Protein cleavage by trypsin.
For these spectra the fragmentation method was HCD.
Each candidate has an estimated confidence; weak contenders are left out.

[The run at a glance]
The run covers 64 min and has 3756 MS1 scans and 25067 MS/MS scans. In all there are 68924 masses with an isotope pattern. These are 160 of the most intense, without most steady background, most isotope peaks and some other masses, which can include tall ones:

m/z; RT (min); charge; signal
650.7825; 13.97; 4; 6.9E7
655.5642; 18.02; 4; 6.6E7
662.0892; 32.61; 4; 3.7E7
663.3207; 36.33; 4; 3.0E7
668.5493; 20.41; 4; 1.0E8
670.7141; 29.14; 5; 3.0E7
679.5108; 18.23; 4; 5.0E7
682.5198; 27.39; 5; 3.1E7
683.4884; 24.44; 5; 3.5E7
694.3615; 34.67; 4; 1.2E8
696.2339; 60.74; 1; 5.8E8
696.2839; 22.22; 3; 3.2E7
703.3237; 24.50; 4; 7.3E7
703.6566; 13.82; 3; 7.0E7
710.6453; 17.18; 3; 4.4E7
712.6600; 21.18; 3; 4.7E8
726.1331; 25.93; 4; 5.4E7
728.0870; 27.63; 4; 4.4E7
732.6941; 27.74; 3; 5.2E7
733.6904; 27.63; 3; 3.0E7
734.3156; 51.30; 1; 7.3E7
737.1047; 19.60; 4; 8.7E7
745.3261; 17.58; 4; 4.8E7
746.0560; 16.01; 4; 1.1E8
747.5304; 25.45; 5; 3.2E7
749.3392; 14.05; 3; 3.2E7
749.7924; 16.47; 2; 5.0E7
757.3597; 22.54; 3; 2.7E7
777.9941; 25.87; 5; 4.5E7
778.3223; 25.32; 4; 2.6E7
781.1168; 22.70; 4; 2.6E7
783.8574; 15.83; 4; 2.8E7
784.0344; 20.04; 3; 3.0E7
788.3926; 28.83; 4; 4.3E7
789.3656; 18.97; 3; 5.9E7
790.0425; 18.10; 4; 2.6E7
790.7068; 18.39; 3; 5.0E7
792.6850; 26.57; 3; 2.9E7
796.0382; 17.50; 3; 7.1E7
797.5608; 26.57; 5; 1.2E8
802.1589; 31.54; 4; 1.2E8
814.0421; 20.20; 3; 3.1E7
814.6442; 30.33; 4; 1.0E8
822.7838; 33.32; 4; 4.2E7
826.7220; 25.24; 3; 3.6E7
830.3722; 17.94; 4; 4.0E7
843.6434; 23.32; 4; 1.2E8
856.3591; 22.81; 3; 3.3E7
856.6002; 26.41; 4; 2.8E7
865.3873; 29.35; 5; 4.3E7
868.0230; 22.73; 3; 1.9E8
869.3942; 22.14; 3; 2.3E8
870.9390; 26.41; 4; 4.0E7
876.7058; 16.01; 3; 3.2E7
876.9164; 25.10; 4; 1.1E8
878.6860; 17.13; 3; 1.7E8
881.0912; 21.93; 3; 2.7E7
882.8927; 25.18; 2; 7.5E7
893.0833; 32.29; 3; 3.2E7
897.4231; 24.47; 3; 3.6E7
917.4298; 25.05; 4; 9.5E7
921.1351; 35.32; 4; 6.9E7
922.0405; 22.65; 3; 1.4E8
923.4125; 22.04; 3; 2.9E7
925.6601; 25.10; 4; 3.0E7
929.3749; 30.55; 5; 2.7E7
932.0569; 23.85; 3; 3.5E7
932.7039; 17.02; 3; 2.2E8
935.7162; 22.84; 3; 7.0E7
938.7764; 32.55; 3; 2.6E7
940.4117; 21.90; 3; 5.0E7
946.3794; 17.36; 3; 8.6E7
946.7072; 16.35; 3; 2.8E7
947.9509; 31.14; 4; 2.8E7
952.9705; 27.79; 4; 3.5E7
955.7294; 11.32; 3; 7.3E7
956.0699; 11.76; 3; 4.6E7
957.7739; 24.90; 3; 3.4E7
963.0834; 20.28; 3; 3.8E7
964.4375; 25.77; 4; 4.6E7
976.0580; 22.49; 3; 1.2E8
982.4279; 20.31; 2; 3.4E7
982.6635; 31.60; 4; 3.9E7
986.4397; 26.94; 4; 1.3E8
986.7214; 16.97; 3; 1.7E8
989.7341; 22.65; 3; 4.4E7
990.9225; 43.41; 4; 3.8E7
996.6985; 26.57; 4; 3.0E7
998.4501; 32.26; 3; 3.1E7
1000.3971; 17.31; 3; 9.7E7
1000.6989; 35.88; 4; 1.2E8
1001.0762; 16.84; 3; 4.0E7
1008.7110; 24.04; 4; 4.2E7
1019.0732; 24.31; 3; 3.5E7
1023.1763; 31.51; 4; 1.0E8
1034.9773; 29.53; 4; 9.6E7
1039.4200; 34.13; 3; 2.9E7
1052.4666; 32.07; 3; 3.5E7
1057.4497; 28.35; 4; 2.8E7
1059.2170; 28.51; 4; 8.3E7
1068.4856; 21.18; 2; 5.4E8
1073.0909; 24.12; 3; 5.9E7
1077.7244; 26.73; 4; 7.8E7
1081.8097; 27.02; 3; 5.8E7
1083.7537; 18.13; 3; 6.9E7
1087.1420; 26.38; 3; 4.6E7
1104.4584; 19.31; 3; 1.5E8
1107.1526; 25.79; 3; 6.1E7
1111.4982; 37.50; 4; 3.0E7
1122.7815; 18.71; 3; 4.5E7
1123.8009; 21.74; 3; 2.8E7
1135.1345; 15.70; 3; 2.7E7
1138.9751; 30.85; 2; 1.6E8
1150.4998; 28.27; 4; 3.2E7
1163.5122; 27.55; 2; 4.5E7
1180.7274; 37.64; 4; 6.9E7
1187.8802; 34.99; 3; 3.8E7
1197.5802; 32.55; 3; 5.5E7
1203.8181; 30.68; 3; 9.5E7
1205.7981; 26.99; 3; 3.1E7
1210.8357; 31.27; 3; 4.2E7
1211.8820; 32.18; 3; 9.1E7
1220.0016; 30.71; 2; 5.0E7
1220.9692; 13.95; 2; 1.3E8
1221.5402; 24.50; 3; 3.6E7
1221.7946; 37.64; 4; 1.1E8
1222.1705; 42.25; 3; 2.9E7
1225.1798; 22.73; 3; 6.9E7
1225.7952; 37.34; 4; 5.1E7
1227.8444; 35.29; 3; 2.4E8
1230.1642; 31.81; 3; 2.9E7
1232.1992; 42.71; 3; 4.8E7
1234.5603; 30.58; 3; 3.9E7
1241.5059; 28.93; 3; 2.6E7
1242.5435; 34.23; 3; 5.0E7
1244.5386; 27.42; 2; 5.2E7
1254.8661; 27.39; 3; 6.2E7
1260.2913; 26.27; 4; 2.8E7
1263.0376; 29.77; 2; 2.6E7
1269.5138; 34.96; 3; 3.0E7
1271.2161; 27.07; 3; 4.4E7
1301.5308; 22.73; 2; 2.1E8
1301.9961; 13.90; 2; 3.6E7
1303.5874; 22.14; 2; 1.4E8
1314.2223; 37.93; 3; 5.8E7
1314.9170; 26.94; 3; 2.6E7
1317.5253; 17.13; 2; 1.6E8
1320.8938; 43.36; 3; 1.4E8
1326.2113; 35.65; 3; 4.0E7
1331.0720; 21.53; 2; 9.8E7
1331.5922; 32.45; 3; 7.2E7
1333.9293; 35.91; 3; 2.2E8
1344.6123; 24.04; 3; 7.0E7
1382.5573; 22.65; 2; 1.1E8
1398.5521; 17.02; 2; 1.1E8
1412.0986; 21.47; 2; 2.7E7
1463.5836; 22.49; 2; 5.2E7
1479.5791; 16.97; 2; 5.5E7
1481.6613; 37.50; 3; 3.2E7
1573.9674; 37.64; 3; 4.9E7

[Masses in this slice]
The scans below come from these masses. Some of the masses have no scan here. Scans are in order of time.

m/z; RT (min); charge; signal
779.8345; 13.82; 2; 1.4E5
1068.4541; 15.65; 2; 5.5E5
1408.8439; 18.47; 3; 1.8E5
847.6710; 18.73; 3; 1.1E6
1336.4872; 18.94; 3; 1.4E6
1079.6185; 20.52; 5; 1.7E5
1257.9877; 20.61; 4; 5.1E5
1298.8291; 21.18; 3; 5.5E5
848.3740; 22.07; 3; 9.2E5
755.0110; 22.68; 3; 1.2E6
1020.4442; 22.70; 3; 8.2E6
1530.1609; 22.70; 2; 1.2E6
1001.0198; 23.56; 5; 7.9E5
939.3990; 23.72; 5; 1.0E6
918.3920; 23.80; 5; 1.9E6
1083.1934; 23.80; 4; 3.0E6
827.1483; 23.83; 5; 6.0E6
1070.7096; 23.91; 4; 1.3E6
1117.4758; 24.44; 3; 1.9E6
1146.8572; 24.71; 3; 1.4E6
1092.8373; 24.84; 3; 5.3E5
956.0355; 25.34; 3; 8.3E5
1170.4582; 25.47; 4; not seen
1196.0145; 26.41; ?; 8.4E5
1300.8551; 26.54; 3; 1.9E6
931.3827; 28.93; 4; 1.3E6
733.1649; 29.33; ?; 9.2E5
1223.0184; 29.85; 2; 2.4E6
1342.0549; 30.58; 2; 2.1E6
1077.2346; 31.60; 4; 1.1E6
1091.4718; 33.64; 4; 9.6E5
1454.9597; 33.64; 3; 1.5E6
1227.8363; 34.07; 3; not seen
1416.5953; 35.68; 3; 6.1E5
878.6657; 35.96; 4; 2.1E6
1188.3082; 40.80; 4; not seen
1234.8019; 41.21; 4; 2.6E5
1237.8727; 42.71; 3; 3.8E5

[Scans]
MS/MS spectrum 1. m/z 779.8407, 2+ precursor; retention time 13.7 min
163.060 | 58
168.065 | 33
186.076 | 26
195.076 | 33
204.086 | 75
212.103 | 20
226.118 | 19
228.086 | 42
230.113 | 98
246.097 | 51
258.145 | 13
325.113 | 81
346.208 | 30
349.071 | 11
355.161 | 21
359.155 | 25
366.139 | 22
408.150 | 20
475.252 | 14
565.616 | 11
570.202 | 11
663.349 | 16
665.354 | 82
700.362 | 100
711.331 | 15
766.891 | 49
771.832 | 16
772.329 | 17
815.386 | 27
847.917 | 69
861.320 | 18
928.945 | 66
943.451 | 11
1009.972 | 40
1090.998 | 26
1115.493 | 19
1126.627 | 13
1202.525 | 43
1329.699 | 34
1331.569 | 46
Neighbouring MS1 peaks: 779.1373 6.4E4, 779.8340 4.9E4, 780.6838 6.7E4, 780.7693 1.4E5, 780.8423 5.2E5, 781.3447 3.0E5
Matched peaks: nothing assigned
Best match: unidentified

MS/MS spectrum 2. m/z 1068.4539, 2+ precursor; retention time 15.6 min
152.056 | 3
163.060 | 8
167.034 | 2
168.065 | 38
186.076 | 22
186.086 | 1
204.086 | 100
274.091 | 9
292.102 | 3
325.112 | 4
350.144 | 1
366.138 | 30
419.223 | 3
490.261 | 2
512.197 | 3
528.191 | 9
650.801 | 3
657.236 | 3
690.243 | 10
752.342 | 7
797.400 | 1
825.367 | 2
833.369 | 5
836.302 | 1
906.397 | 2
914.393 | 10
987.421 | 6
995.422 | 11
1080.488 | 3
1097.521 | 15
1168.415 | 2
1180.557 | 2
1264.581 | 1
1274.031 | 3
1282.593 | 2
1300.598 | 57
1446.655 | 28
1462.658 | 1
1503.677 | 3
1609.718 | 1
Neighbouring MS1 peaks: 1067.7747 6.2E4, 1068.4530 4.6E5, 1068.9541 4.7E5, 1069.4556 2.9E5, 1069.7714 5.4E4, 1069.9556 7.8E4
Matched peaks: y(4)+ = 419.223, y(5)+ +A = 490.261, HexNAc-2H2O oxonium = 168.065, HexNAc-H2O oxonium = 186.076, HexNAc oxonium = 204.086, HexHexNAc oxonium = 366.138, HexHexNAcFuc oxonium = 512.197, Hex2HexNAc oxonium = 528.191, Y1++ = 650.801, Y2++ = 752.342, Y2+Fuc++ = 825.367, Y3++ = 833.369, Y4++ = 914.393, Y5++ = 995.422, Y0+ = 1097.521, Y1+ = 1300.598, Y1+Fuc+ = 1446.655, Y2+ = 1503.677, internal-AN = 186.086
Best match: ASSSFQANGTK with an N-glycan of about 1038 Da, composition not settled
Confidence: 0.90

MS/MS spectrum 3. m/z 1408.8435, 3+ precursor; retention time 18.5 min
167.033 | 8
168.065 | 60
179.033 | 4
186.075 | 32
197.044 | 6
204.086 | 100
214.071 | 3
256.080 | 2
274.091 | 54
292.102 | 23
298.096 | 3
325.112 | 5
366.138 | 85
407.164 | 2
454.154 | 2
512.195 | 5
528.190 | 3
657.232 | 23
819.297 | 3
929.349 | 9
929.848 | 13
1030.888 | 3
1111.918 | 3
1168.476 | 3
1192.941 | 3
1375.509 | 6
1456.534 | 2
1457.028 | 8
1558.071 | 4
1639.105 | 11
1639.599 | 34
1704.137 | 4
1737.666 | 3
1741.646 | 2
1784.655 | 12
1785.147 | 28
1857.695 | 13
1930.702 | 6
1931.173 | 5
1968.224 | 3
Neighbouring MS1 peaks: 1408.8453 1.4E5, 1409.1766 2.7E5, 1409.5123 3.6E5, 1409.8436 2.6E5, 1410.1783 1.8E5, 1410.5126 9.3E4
Matched peaks: nothing assigned
Best match: unassigned

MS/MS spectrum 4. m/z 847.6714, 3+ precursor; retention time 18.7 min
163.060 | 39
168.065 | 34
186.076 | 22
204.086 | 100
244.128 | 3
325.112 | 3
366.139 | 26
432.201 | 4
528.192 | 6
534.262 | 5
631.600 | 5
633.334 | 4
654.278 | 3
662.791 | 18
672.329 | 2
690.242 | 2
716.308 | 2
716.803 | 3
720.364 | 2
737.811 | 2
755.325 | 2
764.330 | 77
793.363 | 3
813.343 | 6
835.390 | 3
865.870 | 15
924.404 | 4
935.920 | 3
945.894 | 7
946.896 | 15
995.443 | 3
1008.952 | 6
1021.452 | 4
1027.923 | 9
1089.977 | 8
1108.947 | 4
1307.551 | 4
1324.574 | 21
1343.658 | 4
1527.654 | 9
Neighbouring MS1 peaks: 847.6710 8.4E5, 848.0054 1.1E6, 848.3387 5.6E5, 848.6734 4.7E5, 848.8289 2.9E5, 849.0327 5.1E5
Matched peaks: y(5)+ = 633.334, y(6)+ +C[Carbamidomethyl] = 793.363, y(7)+ +M = 924.404, y(8)+ +A = 995.443, HexNAc-2H2O oxonium = 168.065, HexNAc-H2O oxonium = 186.076, HexNAc oxonium = 204.086, HexHexNAc oxonium = 366.139, Hex2HexNAc oxonium = 528.192, Y3+++ = 631.600, Y0++ = 662.791, Y1++ = 764.330, Y2++ = 865.870, Y3++ = 946.896, Y4++ = 1027.923, Y5++ = 1108.947, Y0+ = 1324.574, Y1+ = 1527.654
Best match: N[Glycan:HexNAc2Hex5]GSAAMC[Carbamidomethyl]HFTTK
Confidence: 0.90

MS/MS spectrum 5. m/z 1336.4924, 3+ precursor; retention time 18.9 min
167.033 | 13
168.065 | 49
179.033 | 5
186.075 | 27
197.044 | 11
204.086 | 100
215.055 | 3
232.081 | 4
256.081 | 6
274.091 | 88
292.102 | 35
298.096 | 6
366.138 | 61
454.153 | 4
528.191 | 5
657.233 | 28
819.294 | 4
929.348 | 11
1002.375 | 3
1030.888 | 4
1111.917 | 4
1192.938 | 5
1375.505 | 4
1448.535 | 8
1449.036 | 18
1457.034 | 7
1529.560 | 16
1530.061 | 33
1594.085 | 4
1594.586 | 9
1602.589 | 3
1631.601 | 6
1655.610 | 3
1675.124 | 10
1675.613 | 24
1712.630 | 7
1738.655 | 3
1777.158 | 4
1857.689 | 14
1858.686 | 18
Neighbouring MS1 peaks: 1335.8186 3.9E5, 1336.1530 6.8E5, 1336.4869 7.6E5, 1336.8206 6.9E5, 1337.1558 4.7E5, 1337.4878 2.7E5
Matched peaks: nothing assigned
Best match: no peptide assigned

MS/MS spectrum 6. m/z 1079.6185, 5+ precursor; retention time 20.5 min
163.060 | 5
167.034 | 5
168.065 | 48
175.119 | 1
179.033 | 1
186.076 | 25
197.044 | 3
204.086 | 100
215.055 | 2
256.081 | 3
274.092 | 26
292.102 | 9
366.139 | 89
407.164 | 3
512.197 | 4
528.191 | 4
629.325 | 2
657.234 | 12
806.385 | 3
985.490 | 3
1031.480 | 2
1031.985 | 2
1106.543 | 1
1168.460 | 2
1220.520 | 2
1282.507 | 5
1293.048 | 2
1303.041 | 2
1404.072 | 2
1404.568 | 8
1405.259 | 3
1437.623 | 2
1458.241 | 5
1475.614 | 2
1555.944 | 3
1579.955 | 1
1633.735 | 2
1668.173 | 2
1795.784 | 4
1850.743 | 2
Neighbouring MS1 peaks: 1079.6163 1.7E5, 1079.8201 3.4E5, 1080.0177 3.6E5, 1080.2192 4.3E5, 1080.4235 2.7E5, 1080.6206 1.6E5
Matched peaks: nothing assigned
Best match: unidentified

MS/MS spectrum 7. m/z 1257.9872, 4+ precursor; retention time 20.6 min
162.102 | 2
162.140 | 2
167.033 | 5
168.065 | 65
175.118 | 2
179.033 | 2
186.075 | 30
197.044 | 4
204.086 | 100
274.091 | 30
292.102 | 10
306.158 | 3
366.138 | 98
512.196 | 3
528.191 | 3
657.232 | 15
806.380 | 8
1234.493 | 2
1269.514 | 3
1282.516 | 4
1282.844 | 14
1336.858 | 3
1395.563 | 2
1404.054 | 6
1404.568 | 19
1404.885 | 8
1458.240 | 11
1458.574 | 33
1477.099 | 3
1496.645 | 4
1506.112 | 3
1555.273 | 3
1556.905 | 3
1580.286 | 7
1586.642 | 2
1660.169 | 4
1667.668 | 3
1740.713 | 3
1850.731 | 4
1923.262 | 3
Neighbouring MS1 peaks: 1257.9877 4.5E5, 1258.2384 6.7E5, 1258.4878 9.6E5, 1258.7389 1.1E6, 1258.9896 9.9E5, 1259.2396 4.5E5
Matched peaks: y(1)+ +R = 175.118, y(2)+ +M = 306.158, y(7)+ = 806.380, y(11)+ = 1269.514, y(14)+ +AGV = 1496.645, HexNAc-2H2O oxonium = 168.065, HexNAc-H2O oxonium = 186.075, HexNAc oxonium = 204.086, NeuAc-H2O oxonium = 274.091, NeuAc oxonium = 292.102, HexHexNAc oxonium = 366.138, HexHexNAcFuc oxonium = 512.196, Hex2HexNAc oxonium = 528.191, HexHexNAcNeuAc oxonium = 657.232, Y1+Fuc++ = 1477.099, Y3++ = 1586.642, Y4++ = 1667.668
Best match: HSN[Glycan:HexNAc5Hex6Fuc1NeuAc1]C[Carbamidomethyl]THQQDAGVTC[Carbamidomethyl]SDGSNLEMR
Confidence: 0.90

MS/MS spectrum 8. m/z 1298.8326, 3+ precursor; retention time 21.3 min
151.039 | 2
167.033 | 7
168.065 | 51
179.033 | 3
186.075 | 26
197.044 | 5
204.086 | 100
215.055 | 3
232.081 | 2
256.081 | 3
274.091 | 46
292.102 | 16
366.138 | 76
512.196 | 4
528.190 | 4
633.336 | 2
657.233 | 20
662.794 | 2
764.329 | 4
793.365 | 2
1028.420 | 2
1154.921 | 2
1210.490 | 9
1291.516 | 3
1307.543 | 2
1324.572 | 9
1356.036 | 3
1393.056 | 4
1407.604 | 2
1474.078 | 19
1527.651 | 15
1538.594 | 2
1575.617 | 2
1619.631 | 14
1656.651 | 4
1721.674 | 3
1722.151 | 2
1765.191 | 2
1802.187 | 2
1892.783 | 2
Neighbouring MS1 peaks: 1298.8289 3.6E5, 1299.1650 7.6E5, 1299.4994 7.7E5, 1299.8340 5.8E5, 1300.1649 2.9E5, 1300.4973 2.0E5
Matched peaks: nothing assigned
Best match: no peptide assigned

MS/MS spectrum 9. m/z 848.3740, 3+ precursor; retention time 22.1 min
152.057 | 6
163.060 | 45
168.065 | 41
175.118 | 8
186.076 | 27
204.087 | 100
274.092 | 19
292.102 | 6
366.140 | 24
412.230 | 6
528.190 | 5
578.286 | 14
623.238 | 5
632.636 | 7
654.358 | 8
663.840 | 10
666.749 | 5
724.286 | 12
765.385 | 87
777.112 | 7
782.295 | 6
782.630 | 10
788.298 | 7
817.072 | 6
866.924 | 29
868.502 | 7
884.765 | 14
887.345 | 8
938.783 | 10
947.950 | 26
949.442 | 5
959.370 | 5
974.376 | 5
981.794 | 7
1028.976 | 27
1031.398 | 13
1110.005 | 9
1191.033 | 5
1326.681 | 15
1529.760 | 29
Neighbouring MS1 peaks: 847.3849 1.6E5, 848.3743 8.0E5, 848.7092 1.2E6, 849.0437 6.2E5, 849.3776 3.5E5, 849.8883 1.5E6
Matched peaks: y(3)+ +HQK = 412.230, y(5)+ +IE = 654.358, y(7)+ +TI = 868.502, HexNAc-2H2O oxonium = 168.065, HexNAc-H2O oxonium = 186.076, HexNAc oxonium = 204.087, HexHexNAc oxonium = 366.140, Hex2HexNAc oxonium = 528.190, Y2+++ = 578.286, Y0++ = 663.840, Y1++ = 765.385, Y2++ = 866.924, Y3++ = 947.950, Y4++ = 1028.976, Y5++ = 1110.005, Y0+ = 1326.681, Y1+ = 1529.760
Best match: C[Carbamidomethyl]ANITIIEHQK with an N-glycan of about 1216 Da, composition not settled
Confidence: 0.90

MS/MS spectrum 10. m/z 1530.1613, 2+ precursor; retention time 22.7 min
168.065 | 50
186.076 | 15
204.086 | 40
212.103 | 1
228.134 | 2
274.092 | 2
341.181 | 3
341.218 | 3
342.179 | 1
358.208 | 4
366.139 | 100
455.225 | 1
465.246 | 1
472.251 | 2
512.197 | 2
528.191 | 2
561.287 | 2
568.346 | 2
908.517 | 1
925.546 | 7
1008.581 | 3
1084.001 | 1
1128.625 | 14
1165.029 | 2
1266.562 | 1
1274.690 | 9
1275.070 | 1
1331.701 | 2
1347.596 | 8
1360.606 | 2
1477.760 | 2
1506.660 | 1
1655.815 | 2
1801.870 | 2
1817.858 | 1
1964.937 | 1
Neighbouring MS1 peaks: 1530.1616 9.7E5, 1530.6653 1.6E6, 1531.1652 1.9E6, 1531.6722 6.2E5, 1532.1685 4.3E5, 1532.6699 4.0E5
Matched peaks: y(3)+ +PNK = 358.208, y(4)+ +N = 472.251, b(3)+ +LLN = 341.218, b(5)+ +IN = 568.346, y(3)-NH3+ = 341.181, y(4)-NH3+ = 455.225, HexNAc-2H2O oxonium = 168.065, HexNAc-H2O oxonium = 186.076, HexNAc oxonium = 204.086, HexHexNAc oxonium = 366.139, HexHexNAcFuc oxonium = 512.197, Hex2HexNAc oxonium = 528.191, Y0+ = 925.546, Y1+ = 1128.625, Y1+Fuc+ = 1274.690, Y2+ = 1331.701, Y2+Fuc+ = 1477.760, Y4+ = 1655.815, Y5+ = 1817.858, internal-NP = 212.103, internal-LN = 228.134, internal-NIN = 342.179
Best match: LLNINPN[Glycan:HexNAc5Hex6Fuc1]K
Confidence: 0.90

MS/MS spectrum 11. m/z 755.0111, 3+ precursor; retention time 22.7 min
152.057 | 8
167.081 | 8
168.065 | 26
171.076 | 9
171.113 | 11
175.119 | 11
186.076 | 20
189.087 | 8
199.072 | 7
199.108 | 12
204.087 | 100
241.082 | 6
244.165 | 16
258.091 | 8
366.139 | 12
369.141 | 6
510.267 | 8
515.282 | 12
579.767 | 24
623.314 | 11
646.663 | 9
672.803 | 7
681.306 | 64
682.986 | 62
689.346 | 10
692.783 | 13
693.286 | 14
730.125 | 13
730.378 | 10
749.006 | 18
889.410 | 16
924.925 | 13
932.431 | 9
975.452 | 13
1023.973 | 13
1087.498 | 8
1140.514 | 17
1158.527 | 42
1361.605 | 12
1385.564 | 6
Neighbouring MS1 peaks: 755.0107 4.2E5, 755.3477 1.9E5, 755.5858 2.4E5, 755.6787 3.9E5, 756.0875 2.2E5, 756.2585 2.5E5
Matched peaks: y(2)+ +PK = 244.165, y(5)+ +PSS = 515.282, y(7)+ +SS = 689.346, y(9)+ +NE = 932.431, y(11)+ +PE = 1158.527, y(11)++ = 579.767, y(16)++ = 889.410, y(17)++ +A = 924.925, y(18)++ +T = 975.452, y(19)++ +P = 1023.973, y(19)+++ = 682.986, y(11)-H2O+ = 1140.514, b(2)-H2O+ = 199.072, a(2)+ = 189.087, p-H2O+++ = 749.006
Best match: ESPTASKPC[Carbamidomethyl]FPENESSPSSPK
Confidence: 0.90

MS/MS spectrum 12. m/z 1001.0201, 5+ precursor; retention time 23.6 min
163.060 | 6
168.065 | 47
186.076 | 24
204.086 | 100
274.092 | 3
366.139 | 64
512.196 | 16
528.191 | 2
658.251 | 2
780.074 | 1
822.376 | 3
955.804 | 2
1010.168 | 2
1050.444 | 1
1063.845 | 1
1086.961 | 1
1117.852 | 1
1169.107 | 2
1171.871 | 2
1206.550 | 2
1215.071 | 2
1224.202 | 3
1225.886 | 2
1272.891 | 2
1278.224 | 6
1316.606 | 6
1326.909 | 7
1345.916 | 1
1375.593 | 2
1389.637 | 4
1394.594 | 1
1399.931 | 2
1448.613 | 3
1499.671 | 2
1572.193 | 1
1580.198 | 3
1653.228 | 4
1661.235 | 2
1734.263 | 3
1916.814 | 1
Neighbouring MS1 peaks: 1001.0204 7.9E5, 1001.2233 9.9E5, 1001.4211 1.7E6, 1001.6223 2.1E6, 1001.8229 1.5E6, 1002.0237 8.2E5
Matched peaks: nothing assigned
Best match: not identified

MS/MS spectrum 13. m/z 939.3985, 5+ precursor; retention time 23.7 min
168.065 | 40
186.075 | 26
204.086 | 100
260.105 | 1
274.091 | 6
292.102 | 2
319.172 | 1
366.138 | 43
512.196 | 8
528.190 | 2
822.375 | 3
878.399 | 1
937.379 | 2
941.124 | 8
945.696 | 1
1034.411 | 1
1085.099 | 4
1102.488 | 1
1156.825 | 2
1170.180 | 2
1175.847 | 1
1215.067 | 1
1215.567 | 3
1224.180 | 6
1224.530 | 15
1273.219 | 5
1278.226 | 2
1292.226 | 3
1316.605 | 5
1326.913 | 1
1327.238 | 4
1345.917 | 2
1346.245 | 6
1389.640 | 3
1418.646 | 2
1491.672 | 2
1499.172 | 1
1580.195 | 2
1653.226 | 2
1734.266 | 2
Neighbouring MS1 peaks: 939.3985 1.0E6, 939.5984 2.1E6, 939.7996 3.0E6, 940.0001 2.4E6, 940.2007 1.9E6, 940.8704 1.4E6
Matched peaks: nothing assigned
Best match: unknown

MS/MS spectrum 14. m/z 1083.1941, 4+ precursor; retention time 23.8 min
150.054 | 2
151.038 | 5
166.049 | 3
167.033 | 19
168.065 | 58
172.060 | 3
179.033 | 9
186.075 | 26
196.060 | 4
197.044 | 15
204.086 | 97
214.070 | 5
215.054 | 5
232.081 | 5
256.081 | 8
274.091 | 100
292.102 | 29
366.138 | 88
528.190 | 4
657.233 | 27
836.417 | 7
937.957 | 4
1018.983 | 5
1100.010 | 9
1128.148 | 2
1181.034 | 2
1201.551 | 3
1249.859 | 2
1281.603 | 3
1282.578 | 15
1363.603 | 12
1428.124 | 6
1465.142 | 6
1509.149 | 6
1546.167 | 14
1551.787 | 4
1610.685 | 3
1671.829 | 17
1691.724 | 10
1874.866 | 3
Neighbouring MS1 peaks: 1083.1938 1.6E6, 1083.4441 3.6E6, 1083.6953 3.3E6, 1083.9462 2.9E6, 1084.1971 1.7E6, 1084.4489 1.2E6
Matched peaks: nothing assigned
Best match: unidentified

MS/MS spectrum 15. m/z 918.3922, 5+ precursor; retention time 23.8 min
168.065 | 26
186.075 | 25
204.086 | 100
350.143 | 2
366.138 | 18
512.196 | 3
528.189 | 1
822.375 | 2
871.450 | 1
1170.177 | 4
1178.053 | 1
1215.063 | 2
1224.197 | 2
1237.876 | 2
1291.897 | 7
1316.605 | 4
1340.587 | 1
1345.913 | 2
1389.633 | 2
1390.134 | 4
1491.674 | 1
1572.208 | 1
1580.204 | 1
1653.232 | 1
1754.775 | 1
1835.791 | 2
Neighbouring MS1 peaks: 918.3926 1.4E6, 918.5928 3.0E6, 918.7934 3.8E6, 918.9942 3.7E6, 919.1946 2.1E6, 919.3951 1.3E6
Matched peaks: nothing assigned
Best match: none found

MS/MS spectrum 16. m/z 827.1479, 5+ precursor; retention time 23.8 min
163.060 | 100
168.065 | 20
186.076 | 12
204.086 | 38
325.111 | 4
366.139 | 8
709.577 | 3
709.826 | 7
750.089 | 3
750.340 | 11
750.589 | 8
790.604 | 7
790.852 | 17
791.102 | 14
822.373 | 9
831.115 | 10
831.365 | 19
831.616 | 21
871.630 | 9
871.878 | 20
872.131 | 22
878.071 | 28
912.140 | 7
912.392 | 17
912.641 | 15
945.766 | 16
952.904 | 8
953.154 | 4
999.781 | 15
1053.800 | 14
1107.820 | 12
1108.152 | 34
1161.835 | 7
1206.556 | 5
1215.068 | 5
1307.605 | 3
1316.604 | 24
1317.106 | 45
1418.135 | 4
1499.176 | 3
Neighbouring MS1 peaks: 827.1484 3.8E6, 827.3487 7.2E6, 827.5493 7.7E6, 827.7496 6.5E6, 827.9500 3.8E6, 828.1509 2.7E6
Matched peaks: nothing assigned
Best match: none found

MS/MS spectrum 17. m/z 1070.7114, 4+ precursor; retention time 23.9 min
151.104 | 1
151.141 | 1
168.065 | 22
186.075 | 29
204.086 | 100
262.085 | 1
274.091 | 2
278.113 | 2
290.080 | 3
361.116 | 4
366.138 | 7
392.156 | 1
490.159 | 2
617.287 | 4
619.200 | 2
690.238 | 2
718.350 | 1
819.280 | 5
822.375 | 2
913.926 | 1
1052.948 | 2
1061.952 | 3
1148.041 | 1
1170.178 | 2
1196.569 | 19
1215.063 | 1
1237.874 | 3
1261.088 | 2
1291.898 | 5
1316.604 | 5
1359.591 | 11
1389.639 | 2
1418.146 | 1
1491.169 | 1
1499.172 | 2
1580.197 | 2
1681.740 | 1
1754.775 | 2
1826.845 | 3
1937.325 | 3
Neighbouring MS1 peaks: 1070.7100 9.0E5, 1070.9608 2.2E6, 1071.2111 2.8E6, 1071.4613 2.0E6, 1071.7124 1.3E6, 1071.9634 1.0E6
Matched peaks: nothing assigned
Best match: unidentified

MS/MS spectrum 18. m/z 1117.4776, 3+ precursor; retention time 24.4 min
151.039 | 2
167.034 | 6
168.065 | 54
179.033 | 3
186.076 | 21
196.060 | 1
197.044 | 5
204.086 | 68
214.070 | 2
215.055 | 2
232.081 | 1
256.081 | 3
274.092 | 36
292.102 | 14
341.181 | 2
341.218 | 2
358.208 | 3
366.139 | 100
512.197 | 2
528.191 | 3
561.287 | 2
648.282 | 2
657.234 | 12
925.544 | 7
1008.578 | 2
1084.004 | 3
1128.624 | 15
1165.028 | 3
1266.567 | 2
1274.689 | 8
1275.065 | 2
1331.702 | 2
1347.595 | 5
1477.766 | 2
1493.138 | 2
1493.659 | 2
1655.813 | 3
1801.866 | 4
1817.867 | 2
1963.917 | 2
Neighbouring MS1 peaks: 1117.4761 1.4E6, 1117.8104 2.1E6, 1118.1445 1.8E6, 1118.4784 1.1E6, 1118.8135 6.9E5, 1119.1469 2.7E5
Matched peaks: y(3)+ +PNK = 358.208, b(3)+ +LLN = 341.218, y(3)-NH3+ = 341.181, HexNAc-2H2O oxonium = 168.065, HexNAc-H2O oxonium = 186.076, HexNAc oxonium = 204.086, NeuAc-H2O oxonium = 274.092, NeuAc oxonium = 292.102, HexHexNAc oxonium = 366.139, HexHexNAcFuc oxonium = 512.197, Hex2HexNAc oxonium = 528.191, HexHexNAcNeuAc oxonium = 657.234, Y0+ = 925.544, Y1+ = 1128.624, Y1+Fuc+ = 1274.689, Y2+ = 1331.702, Y2+Fuc+ = 1477.766, Y4+ = 1655.813, Y5+ = 1817.867
Best match: LLNINPN[Glycan:HexNAc5Hex6Fuc1NeuAc1]K
Confidence: 0.90

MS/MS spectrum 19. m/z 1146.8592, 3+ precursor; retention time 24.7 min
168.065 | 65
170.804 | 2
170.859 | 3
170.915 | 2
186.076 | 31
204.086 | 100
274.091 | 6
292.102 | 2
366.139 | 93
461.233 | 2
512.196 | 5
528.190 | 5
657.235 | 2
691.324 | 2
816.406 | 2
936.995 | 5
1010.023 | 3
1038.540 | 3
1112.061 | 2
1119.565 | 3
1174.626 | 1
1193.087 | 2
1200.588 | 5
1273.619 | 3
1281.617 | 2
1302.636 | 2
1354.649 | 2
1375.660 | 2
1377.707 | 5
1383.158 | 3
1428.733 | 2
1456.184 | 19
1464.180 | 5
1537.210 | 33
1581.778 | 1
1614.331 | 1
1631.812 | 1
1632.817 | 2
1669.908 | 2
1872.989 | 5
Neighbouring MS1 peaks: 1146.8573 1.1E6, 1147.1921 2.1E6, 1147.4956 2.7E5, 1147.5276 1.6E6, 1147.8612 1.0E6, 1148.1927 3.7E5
Matched peaks: y(4)+ = 461.233, y(6)+ +TE = 691.324, y(13)+ = 1428.733, HexNAc-2H2O oxonium = 168.065, HexNAc-H2O oxonium = 186.076, HexNAc oxonium = 204.086, HexHexNAc oxonium = 366.139, HexHexNAcFuc oxonium = 512.196, Hex2HexNAc oxonium = 528.190, Y1++ = 936.995, Y1+Fuc++ = 1010.023, Y2++ = 1038.540, Y3++ = 1119.565, Y4++ = 1200.588, Y5++ = 1281.617, Y0+ = 1669.908, Y1+ = 1872.989
Best match: KIPAINQTITEANEK with an N-glycan of about 1769 Da, composition not settled
Confidence: 0.90

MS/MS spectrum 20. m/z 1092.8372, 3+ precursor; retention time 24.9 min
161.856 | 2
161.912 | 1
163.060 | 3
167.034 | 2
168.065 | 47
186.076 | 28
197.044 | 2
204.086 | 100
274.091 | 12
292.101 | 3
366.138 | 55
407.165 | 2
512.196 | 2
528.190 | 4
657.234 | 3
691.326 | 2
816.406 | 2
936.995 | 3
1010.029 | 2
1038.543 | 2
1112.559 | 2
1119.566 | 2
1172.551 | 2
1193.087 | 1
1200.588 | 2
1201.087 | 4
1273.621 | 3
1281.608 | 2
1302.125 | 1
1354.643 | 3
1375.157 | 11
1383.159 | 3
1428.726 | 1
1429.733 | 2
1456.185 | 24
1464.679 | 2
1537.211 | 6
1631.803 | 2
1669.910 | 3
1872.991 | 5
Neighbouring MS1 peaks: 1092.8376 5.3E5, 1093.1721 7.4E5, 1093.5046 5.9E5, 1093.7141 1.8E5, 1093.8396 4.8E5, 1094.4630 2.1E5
Matched peaks: nothing assigned
Best match: none found

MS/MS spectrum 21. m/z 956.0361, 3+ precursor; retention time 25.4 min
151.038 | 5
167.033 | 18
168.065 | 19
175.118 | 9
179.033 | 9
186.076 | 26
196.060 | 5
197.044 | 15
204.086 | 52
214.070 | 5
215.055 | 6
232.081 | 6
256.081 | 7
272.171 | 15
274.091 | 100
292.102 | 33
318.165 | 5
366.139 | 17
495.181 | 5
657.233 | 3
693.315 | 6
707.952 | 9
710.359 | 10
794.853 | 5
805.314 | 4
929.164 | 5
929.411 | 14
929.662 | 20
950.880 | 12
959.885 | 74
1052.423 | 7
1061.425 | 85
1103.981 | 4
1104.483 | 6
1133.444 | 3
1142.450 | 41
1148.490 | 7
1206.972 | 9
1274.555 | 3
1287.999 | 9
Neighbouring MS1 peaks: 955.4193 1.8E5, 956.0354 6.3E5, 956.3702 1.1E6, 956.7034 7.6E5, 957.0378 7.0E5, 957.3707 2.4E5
Matched peaks: nothing assigned
Best match: no peptide assigned

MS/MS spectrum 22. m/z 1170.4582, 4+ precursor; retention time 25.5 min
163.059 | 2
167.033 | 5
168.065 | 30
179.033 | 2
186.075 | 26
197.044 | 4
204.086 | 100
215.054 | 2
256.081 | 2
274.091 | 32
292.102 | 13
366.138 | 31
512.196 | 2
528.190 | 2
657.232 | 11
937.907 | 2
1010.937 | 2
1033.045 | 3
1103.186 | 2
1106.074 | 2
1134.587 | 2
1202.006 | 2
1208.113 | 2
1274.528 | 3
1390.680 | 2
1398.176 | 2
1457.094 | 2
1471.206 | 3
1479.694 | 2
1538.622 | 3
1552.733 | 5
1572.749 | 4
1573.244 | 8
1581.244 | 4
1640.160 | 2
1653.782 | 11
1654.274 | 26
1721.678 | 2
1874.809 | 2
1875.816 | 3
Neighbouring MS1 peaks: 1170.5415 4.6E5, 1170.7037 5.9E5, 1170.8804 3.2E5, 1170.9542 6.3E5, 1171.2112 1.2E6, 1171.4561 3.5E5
Matched peaks: nothing assigned
Best match: unassigned

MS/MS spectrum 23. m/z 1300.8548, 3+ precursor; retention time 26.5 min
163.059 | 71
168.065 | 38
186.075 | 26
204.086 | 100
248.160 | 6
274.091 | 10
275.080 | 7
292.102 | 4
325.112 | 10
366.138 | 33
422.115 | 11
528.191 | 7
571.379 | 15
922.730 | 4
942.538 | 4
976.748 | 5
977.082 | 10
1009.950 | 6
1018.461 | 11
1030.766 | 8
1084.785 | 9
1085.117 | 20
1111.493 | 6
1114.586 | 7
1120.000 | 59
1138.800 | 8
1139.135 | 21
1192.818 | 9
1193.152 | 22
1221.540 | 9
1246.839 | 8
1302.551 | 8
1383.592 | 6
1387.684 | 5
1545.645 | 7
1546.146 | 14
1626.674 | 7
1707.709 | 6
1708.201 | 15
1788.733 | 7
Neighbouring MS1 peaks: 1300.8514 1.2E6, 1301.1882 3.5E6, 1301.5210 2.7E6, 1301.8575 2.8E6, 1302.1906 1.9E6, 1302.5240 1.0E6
Matched peaks: y(2)+ +TK = 248.160, y(5)+ +PLI = 571.379, y(8)+ +SFH = 942.538, y(10)+ +GD = 1114.586, y(13)+ +GTD = 1387.684, b(2)+ +C[Carbamidomethyl]N = 275.080, b(3)+ +M[Oxidation] = 422.115, HexNAc-2H2O oxonium = 168.065, HexNAc-H2O oxonium = 186.075, HexNAc oxonium = 204.086, HexHexNAc oxonium = 366.138, Hex2HexNAc oxonium = 528.191, Y4+++ = 922.730, Y5+++ = 976.748, Y0++ = 1018.461, Y1++ = 1120.000, Y2++ = 1221.540, Y4++ = 1383.592, Y5+++ isotope = 977.082
Best match: C[Carbamidomethyl]NM[Oxidation]INGTDGDSFHPLITK carrying about 1865 Da of N-glycan of unsettled composition
Confidence: 0.90

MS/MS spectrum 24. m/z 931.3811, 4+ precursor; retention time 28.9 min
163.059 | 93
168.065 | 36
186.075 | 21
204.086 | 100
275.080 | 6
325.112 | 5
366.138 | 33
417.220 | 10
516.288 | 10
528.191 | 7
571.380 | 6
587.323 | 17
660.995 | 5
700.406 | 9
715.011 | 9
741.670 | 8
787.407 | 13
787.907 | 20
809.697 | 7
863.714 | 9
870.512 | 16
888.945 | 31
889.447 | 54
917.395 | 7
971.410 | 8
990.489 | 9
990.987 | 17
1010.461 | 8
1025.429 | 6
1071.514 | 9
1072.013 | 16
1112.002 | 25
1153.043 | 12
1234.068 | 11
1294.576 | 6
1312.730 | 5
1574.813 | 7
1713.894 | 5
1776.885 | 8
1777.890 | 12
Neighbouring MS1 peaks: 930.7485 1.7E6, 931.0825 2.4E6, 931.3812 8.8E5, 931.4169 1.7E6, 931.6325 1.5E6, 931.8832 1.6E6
Matched peaks: nothing assigned
Best match: not identified

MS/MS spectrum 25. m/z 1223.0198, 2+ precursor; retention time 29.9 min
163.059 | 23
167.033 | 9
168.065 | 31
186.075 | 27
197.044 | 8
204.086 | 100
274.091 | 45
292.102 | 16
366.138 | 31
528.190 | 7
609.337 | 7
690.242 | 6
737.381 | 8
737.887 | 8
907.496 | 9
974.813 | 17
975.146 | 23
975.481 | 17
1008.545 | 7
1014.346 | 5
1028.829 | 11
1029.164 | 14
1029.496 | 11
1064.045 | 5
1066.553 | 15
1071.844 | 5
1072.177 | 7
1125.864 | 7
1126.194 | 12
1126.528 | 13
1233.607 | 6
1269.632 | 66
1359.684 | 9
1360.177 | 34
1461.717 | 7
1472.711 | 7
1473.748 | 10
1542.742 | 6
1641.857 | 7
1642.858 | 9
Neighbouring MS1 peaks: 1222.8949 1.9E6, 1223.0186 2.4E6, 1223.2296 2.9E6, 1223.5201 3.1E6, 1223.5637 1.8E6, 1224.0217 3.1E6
Matched peaks: nothing assigned
Best match: not identified

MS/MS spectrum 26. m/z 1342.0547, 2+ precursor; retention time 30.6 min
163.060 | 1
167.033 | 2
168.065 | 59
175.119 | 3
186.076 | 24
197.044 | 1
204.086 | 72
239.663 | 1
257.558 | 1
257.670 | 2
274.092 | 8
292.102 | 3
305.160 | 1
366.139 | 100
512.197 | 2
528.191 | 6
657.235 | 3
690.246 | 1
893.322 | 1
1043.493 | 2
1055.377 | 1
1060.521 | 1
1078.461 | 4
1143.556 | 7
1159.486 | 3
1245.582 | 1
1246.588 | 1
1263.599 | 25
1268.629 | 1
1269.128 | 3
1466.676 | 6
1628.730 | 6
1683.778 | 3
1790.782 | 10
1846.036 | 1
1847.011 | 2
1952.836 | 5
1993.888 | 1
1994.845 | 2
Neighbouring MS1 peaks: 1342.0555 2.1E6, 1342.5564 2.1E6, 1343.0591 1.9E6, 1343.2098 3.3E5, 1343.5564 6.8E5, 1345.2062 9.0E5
Matched peaks: nothing assigned
Best match: no confident match

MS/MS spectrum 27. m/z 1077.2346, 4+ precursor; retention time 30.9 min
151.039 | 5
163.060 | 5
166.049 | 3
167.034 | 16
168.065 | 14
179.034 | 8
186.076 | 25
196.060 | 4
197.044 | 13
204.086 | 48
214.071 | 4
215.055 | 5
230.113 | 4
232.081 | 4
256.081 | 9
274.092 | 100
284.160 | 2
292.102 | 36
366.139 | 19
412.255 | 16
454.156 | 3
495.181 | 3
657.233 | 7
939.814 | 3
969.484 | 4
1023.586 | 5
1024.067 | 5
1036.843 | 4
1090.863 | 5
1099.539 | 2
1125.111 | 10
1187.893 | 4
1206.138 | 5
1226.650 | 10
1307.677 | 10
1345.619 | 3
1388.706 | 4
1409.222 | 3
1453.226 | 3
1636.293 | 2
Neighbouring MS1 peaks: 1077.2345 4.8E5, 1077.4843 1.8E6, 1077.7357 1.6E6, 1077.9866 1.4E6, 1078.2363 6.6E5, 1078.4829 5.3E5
Matched peaks: nothing assigned
Best match: not identified

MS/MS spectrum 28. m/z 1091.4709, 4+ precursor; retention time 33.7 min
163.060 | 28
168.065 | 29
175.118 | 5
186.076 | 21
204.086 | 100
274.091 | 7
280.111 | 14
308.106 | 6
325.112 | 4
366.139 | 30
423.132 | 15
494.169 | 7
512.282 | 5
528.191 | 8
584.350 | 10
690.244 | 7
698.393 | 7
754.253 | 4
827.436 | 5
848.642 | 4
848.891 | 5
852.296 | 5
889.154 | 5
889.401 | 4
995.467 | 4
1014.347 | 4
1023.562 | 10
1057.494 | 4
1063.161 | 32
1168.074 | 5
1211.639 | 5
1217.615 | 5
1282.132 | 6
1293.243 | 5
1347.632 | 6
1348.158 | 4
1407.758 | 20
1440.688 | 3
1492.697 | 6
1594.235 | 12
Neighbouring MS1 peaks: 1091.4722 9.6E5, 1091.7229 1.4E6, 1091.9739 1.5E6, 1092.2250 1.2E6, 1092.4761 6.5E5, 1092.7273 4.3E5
Matched peaks: y(1)+ +R = 175.118, y(5)+ = 584.350, y(6)+ +N = 698.393, y(7)+ +E = 827.436, y(9)+ +PV = 1023.562, y(9)++ = 512.282, y(11)+ +ST = 1211.639, y(13)+ +PV = 1407.758, b(2)+ +C[Carbamidomethyl]F = 308.106, b(3)+ +D = 423.132, b(4)+ +A = 494.169, b(6)+ +ME = 754.253, a(2)+ = 280.111, HexNAc-2H2O oxonium = 168.065, HexNAc-H2O oxonium = 186.076, HexNAc oxonium = 204.086, HexHexNAc oxonium = 366.139, Hex2HexNAc oxonium = 528.191, Y0+++ = 995.467, Y1+++ = 1063.161, Y0++ = 1492.697, Y1++ = 1594.235
Best match: C[Carbamidomethyl]FDAMEVDALNSSHPVSTPVENPAQIR carrying about 1378 Da of N-glycan of unsettled composition
Confidence: 0.90

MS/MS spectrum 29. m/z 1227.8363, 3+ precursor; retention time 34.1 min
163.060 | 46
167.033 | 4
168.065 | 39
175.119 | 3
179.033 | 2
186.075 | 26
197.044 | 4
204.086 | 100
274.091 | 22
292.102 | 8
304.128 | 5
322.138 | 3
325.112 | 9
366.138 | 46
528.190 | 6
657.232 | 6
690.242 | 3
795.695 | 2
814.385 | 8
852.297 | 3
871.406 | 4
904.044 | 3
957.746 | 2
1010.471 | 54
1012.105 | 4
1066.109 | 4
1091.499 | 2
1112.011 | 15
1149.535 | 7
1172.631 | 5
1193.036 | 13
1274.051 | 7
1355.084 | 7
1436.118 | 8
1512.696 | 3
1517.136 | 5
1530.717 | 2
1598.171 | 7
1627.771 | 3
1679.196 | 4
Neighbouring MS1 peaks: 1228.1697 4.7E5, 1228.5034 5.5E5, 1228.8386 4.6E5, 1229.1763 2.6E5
Matched peaks: y(1)+ +R = 175.119, b(3)+ +SSF = 322.138, b(8)+ = 871.406, b(3)-H2O+ = 304.128, HexNAc-2H2O oxonium = 168.065, HexNAc-H2O oxonium = 186.075, HexNAc oxonium = 204.086, HexHexNAc oxonium = 366.138, Hex2HexNAc oxonium = 528.190, Y3+++ = 795.695, Y1++ = 1010.471, Y2++ = 1112.011, Y3++ = 1193.036, Y4++ = 1274.051, Y5++ = 1355.084
Best match: SSFAPPHFPVC[Carbamidomethyl]MLGNR with an N-glycan of about 1865 Da, composition not settled
Confidence: 0.90

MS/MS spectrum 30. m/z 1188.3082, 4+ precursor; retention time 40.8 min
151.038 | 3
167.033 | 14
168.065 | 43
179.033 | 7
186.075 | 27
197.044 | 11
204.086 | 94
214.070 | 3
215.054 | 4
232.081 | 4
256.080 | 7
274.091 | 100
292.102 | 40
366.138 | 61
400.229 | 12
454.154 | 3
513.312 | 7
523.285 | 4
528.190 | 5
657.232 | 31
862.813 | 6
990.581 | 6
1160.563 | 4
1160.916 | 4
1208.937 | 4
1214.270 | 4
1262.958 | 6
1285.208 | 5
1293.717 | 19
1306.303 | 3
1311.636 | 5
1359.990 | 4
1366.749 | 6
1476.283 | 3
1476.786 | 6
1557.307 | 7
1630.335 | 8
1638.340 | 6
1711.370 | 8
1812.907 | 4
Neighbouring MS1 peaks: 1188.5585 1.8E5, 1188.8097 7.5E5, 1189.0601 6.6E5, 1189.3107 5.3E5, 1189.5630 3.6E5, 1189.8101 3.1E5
Matched peaks: nothing assigned
Best match: none found

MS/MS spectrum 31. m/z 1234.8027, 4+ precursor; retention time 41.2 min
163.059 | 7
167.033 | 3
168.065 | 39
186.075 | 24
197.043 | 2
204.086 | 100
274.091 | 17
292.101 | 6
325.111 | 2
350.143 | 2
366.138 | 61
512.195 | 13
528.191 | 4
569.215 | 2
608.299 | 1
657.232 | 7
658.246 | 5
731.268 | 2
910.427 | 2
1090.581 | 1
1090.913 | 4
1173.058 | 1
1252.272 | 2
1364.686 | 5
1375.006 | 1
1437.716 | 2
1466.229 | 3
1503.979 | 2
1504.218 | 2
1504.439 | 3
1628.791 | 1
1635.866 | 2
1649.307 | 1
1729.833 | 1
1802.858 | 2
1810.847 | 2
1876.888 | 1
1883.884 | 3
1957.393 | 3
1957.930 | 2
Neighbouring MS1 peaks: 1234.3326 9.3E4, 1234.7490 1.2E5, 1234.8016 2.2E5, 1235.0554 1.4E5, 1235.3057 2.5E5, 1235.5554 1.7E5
Matched peaks: nothing assigned
Best match: none found

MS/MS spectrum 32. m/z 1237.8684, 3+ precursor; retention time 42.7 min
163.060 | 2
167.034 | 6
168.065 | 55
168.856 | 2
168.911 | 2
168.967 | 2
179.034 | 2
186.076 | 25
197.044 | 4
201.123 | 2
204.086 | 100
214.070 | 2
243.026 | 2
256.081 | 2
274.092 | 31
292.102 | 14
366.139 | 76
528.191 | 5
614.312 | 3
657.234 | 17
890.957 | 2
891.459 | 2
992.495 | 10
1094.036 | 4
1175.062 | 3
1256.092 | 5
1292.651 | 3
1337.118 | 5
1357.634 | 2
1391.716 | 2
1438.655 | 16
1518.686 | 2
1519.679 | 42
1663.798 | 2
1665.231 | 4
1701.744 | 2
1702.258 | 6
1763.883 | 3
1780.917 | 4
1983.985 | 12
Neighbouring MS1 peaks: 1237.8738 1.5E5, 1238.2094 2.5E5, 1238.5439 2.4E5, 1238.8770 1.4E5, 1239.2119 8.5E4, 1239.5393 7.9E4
Matched peaks: nothing assigned
Best match: no confident match

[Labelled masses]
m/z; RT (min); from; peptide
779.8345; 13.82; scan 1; unassigned
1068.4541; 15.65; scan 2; ASSSFQANGTK, glycosylated (about 1038 Da of glycan, composition uncertain)
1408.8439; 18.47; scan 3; unassigned
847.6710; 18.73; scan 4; N[Glycan:HexNAc2Hex5]GSAAMC[Carbamidomethyl]HFTTK
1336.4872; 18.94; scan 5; unassigned
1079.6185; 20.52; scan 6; unassigned
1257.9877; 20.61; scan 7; HSN[Glycan:HexNAc5Hex6Fuc1NeuAc1]C[Carbamidomethyl]THQQDAGVTC[Carbamidomethyl]SDGSNLEMR
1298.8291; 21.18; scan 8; unassigned
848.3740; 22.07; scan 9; C[Carbamidomethyl]ANITIIEHQK carrying about 1216 Da of N-glycan of unsettled composition
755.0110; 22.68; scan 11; ESPTASKPC[Carbamidomethyl]FPENESSPSSPK
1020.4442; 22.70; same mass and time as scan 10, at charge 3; LLNINPN[Glycan:HexNAc5Hex6Fuc1]K
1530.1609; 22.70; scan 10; LLNINPN[Glycan:HexNAc5Hex6Fuc1]K
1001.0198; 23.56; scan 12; unassigned
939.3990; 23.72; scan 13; unassigned
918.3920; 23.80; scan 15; unassigned
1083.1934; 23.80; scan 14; unassigned
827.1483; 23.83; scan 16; unassigned
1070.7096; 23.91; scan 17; unassigned
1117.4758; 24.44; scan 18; LLNINPN[Glycan:HexNAc5Hex6Fuc1NeuAc1]K
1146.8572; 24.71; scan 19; KIPAINQTITEANEK plus an N-glycan near 1769 Da; its composition is open
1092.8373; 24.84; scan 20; unassigned
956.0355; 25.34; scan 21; unassigned
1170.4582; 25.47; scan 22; unassigned
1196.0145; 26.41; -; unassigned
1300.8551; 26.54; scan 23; C[Carbamidomethyl]NM[Oxidation]INGTDGDSFHPLITK carrying about 1865 Da of N-glycan of unsettled composition
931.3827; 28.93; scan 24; unassigned
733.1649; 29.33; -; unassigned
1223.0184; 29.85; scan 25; unassigned
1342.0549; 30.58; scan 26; unassigned
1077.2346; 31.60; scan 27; unassigned
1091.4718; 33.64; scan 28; C[Carbamidomethyl]FDAMEVDALNSSHPVSTPVENPAQIR with an N-glycan of about 1378 Da, composition not settled
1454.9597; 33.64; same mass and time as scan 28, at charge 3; C[Carbamidomethyl]FDAMEVDALNSSHPVSTPVENPAQIR, glycosylated (about 1378 Da of glycan, composition uncertain)
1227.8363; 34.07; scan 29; SSFAPPHFPVC[Carbamidomethyl]MLGNR carrying about 1865 Da of N-glycan of unsettled composition
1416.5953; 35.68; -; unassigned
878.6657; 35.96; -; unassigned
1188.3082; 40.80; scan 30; unassigned
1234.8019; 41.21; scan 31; unassigned
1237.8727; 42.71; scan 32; unassigned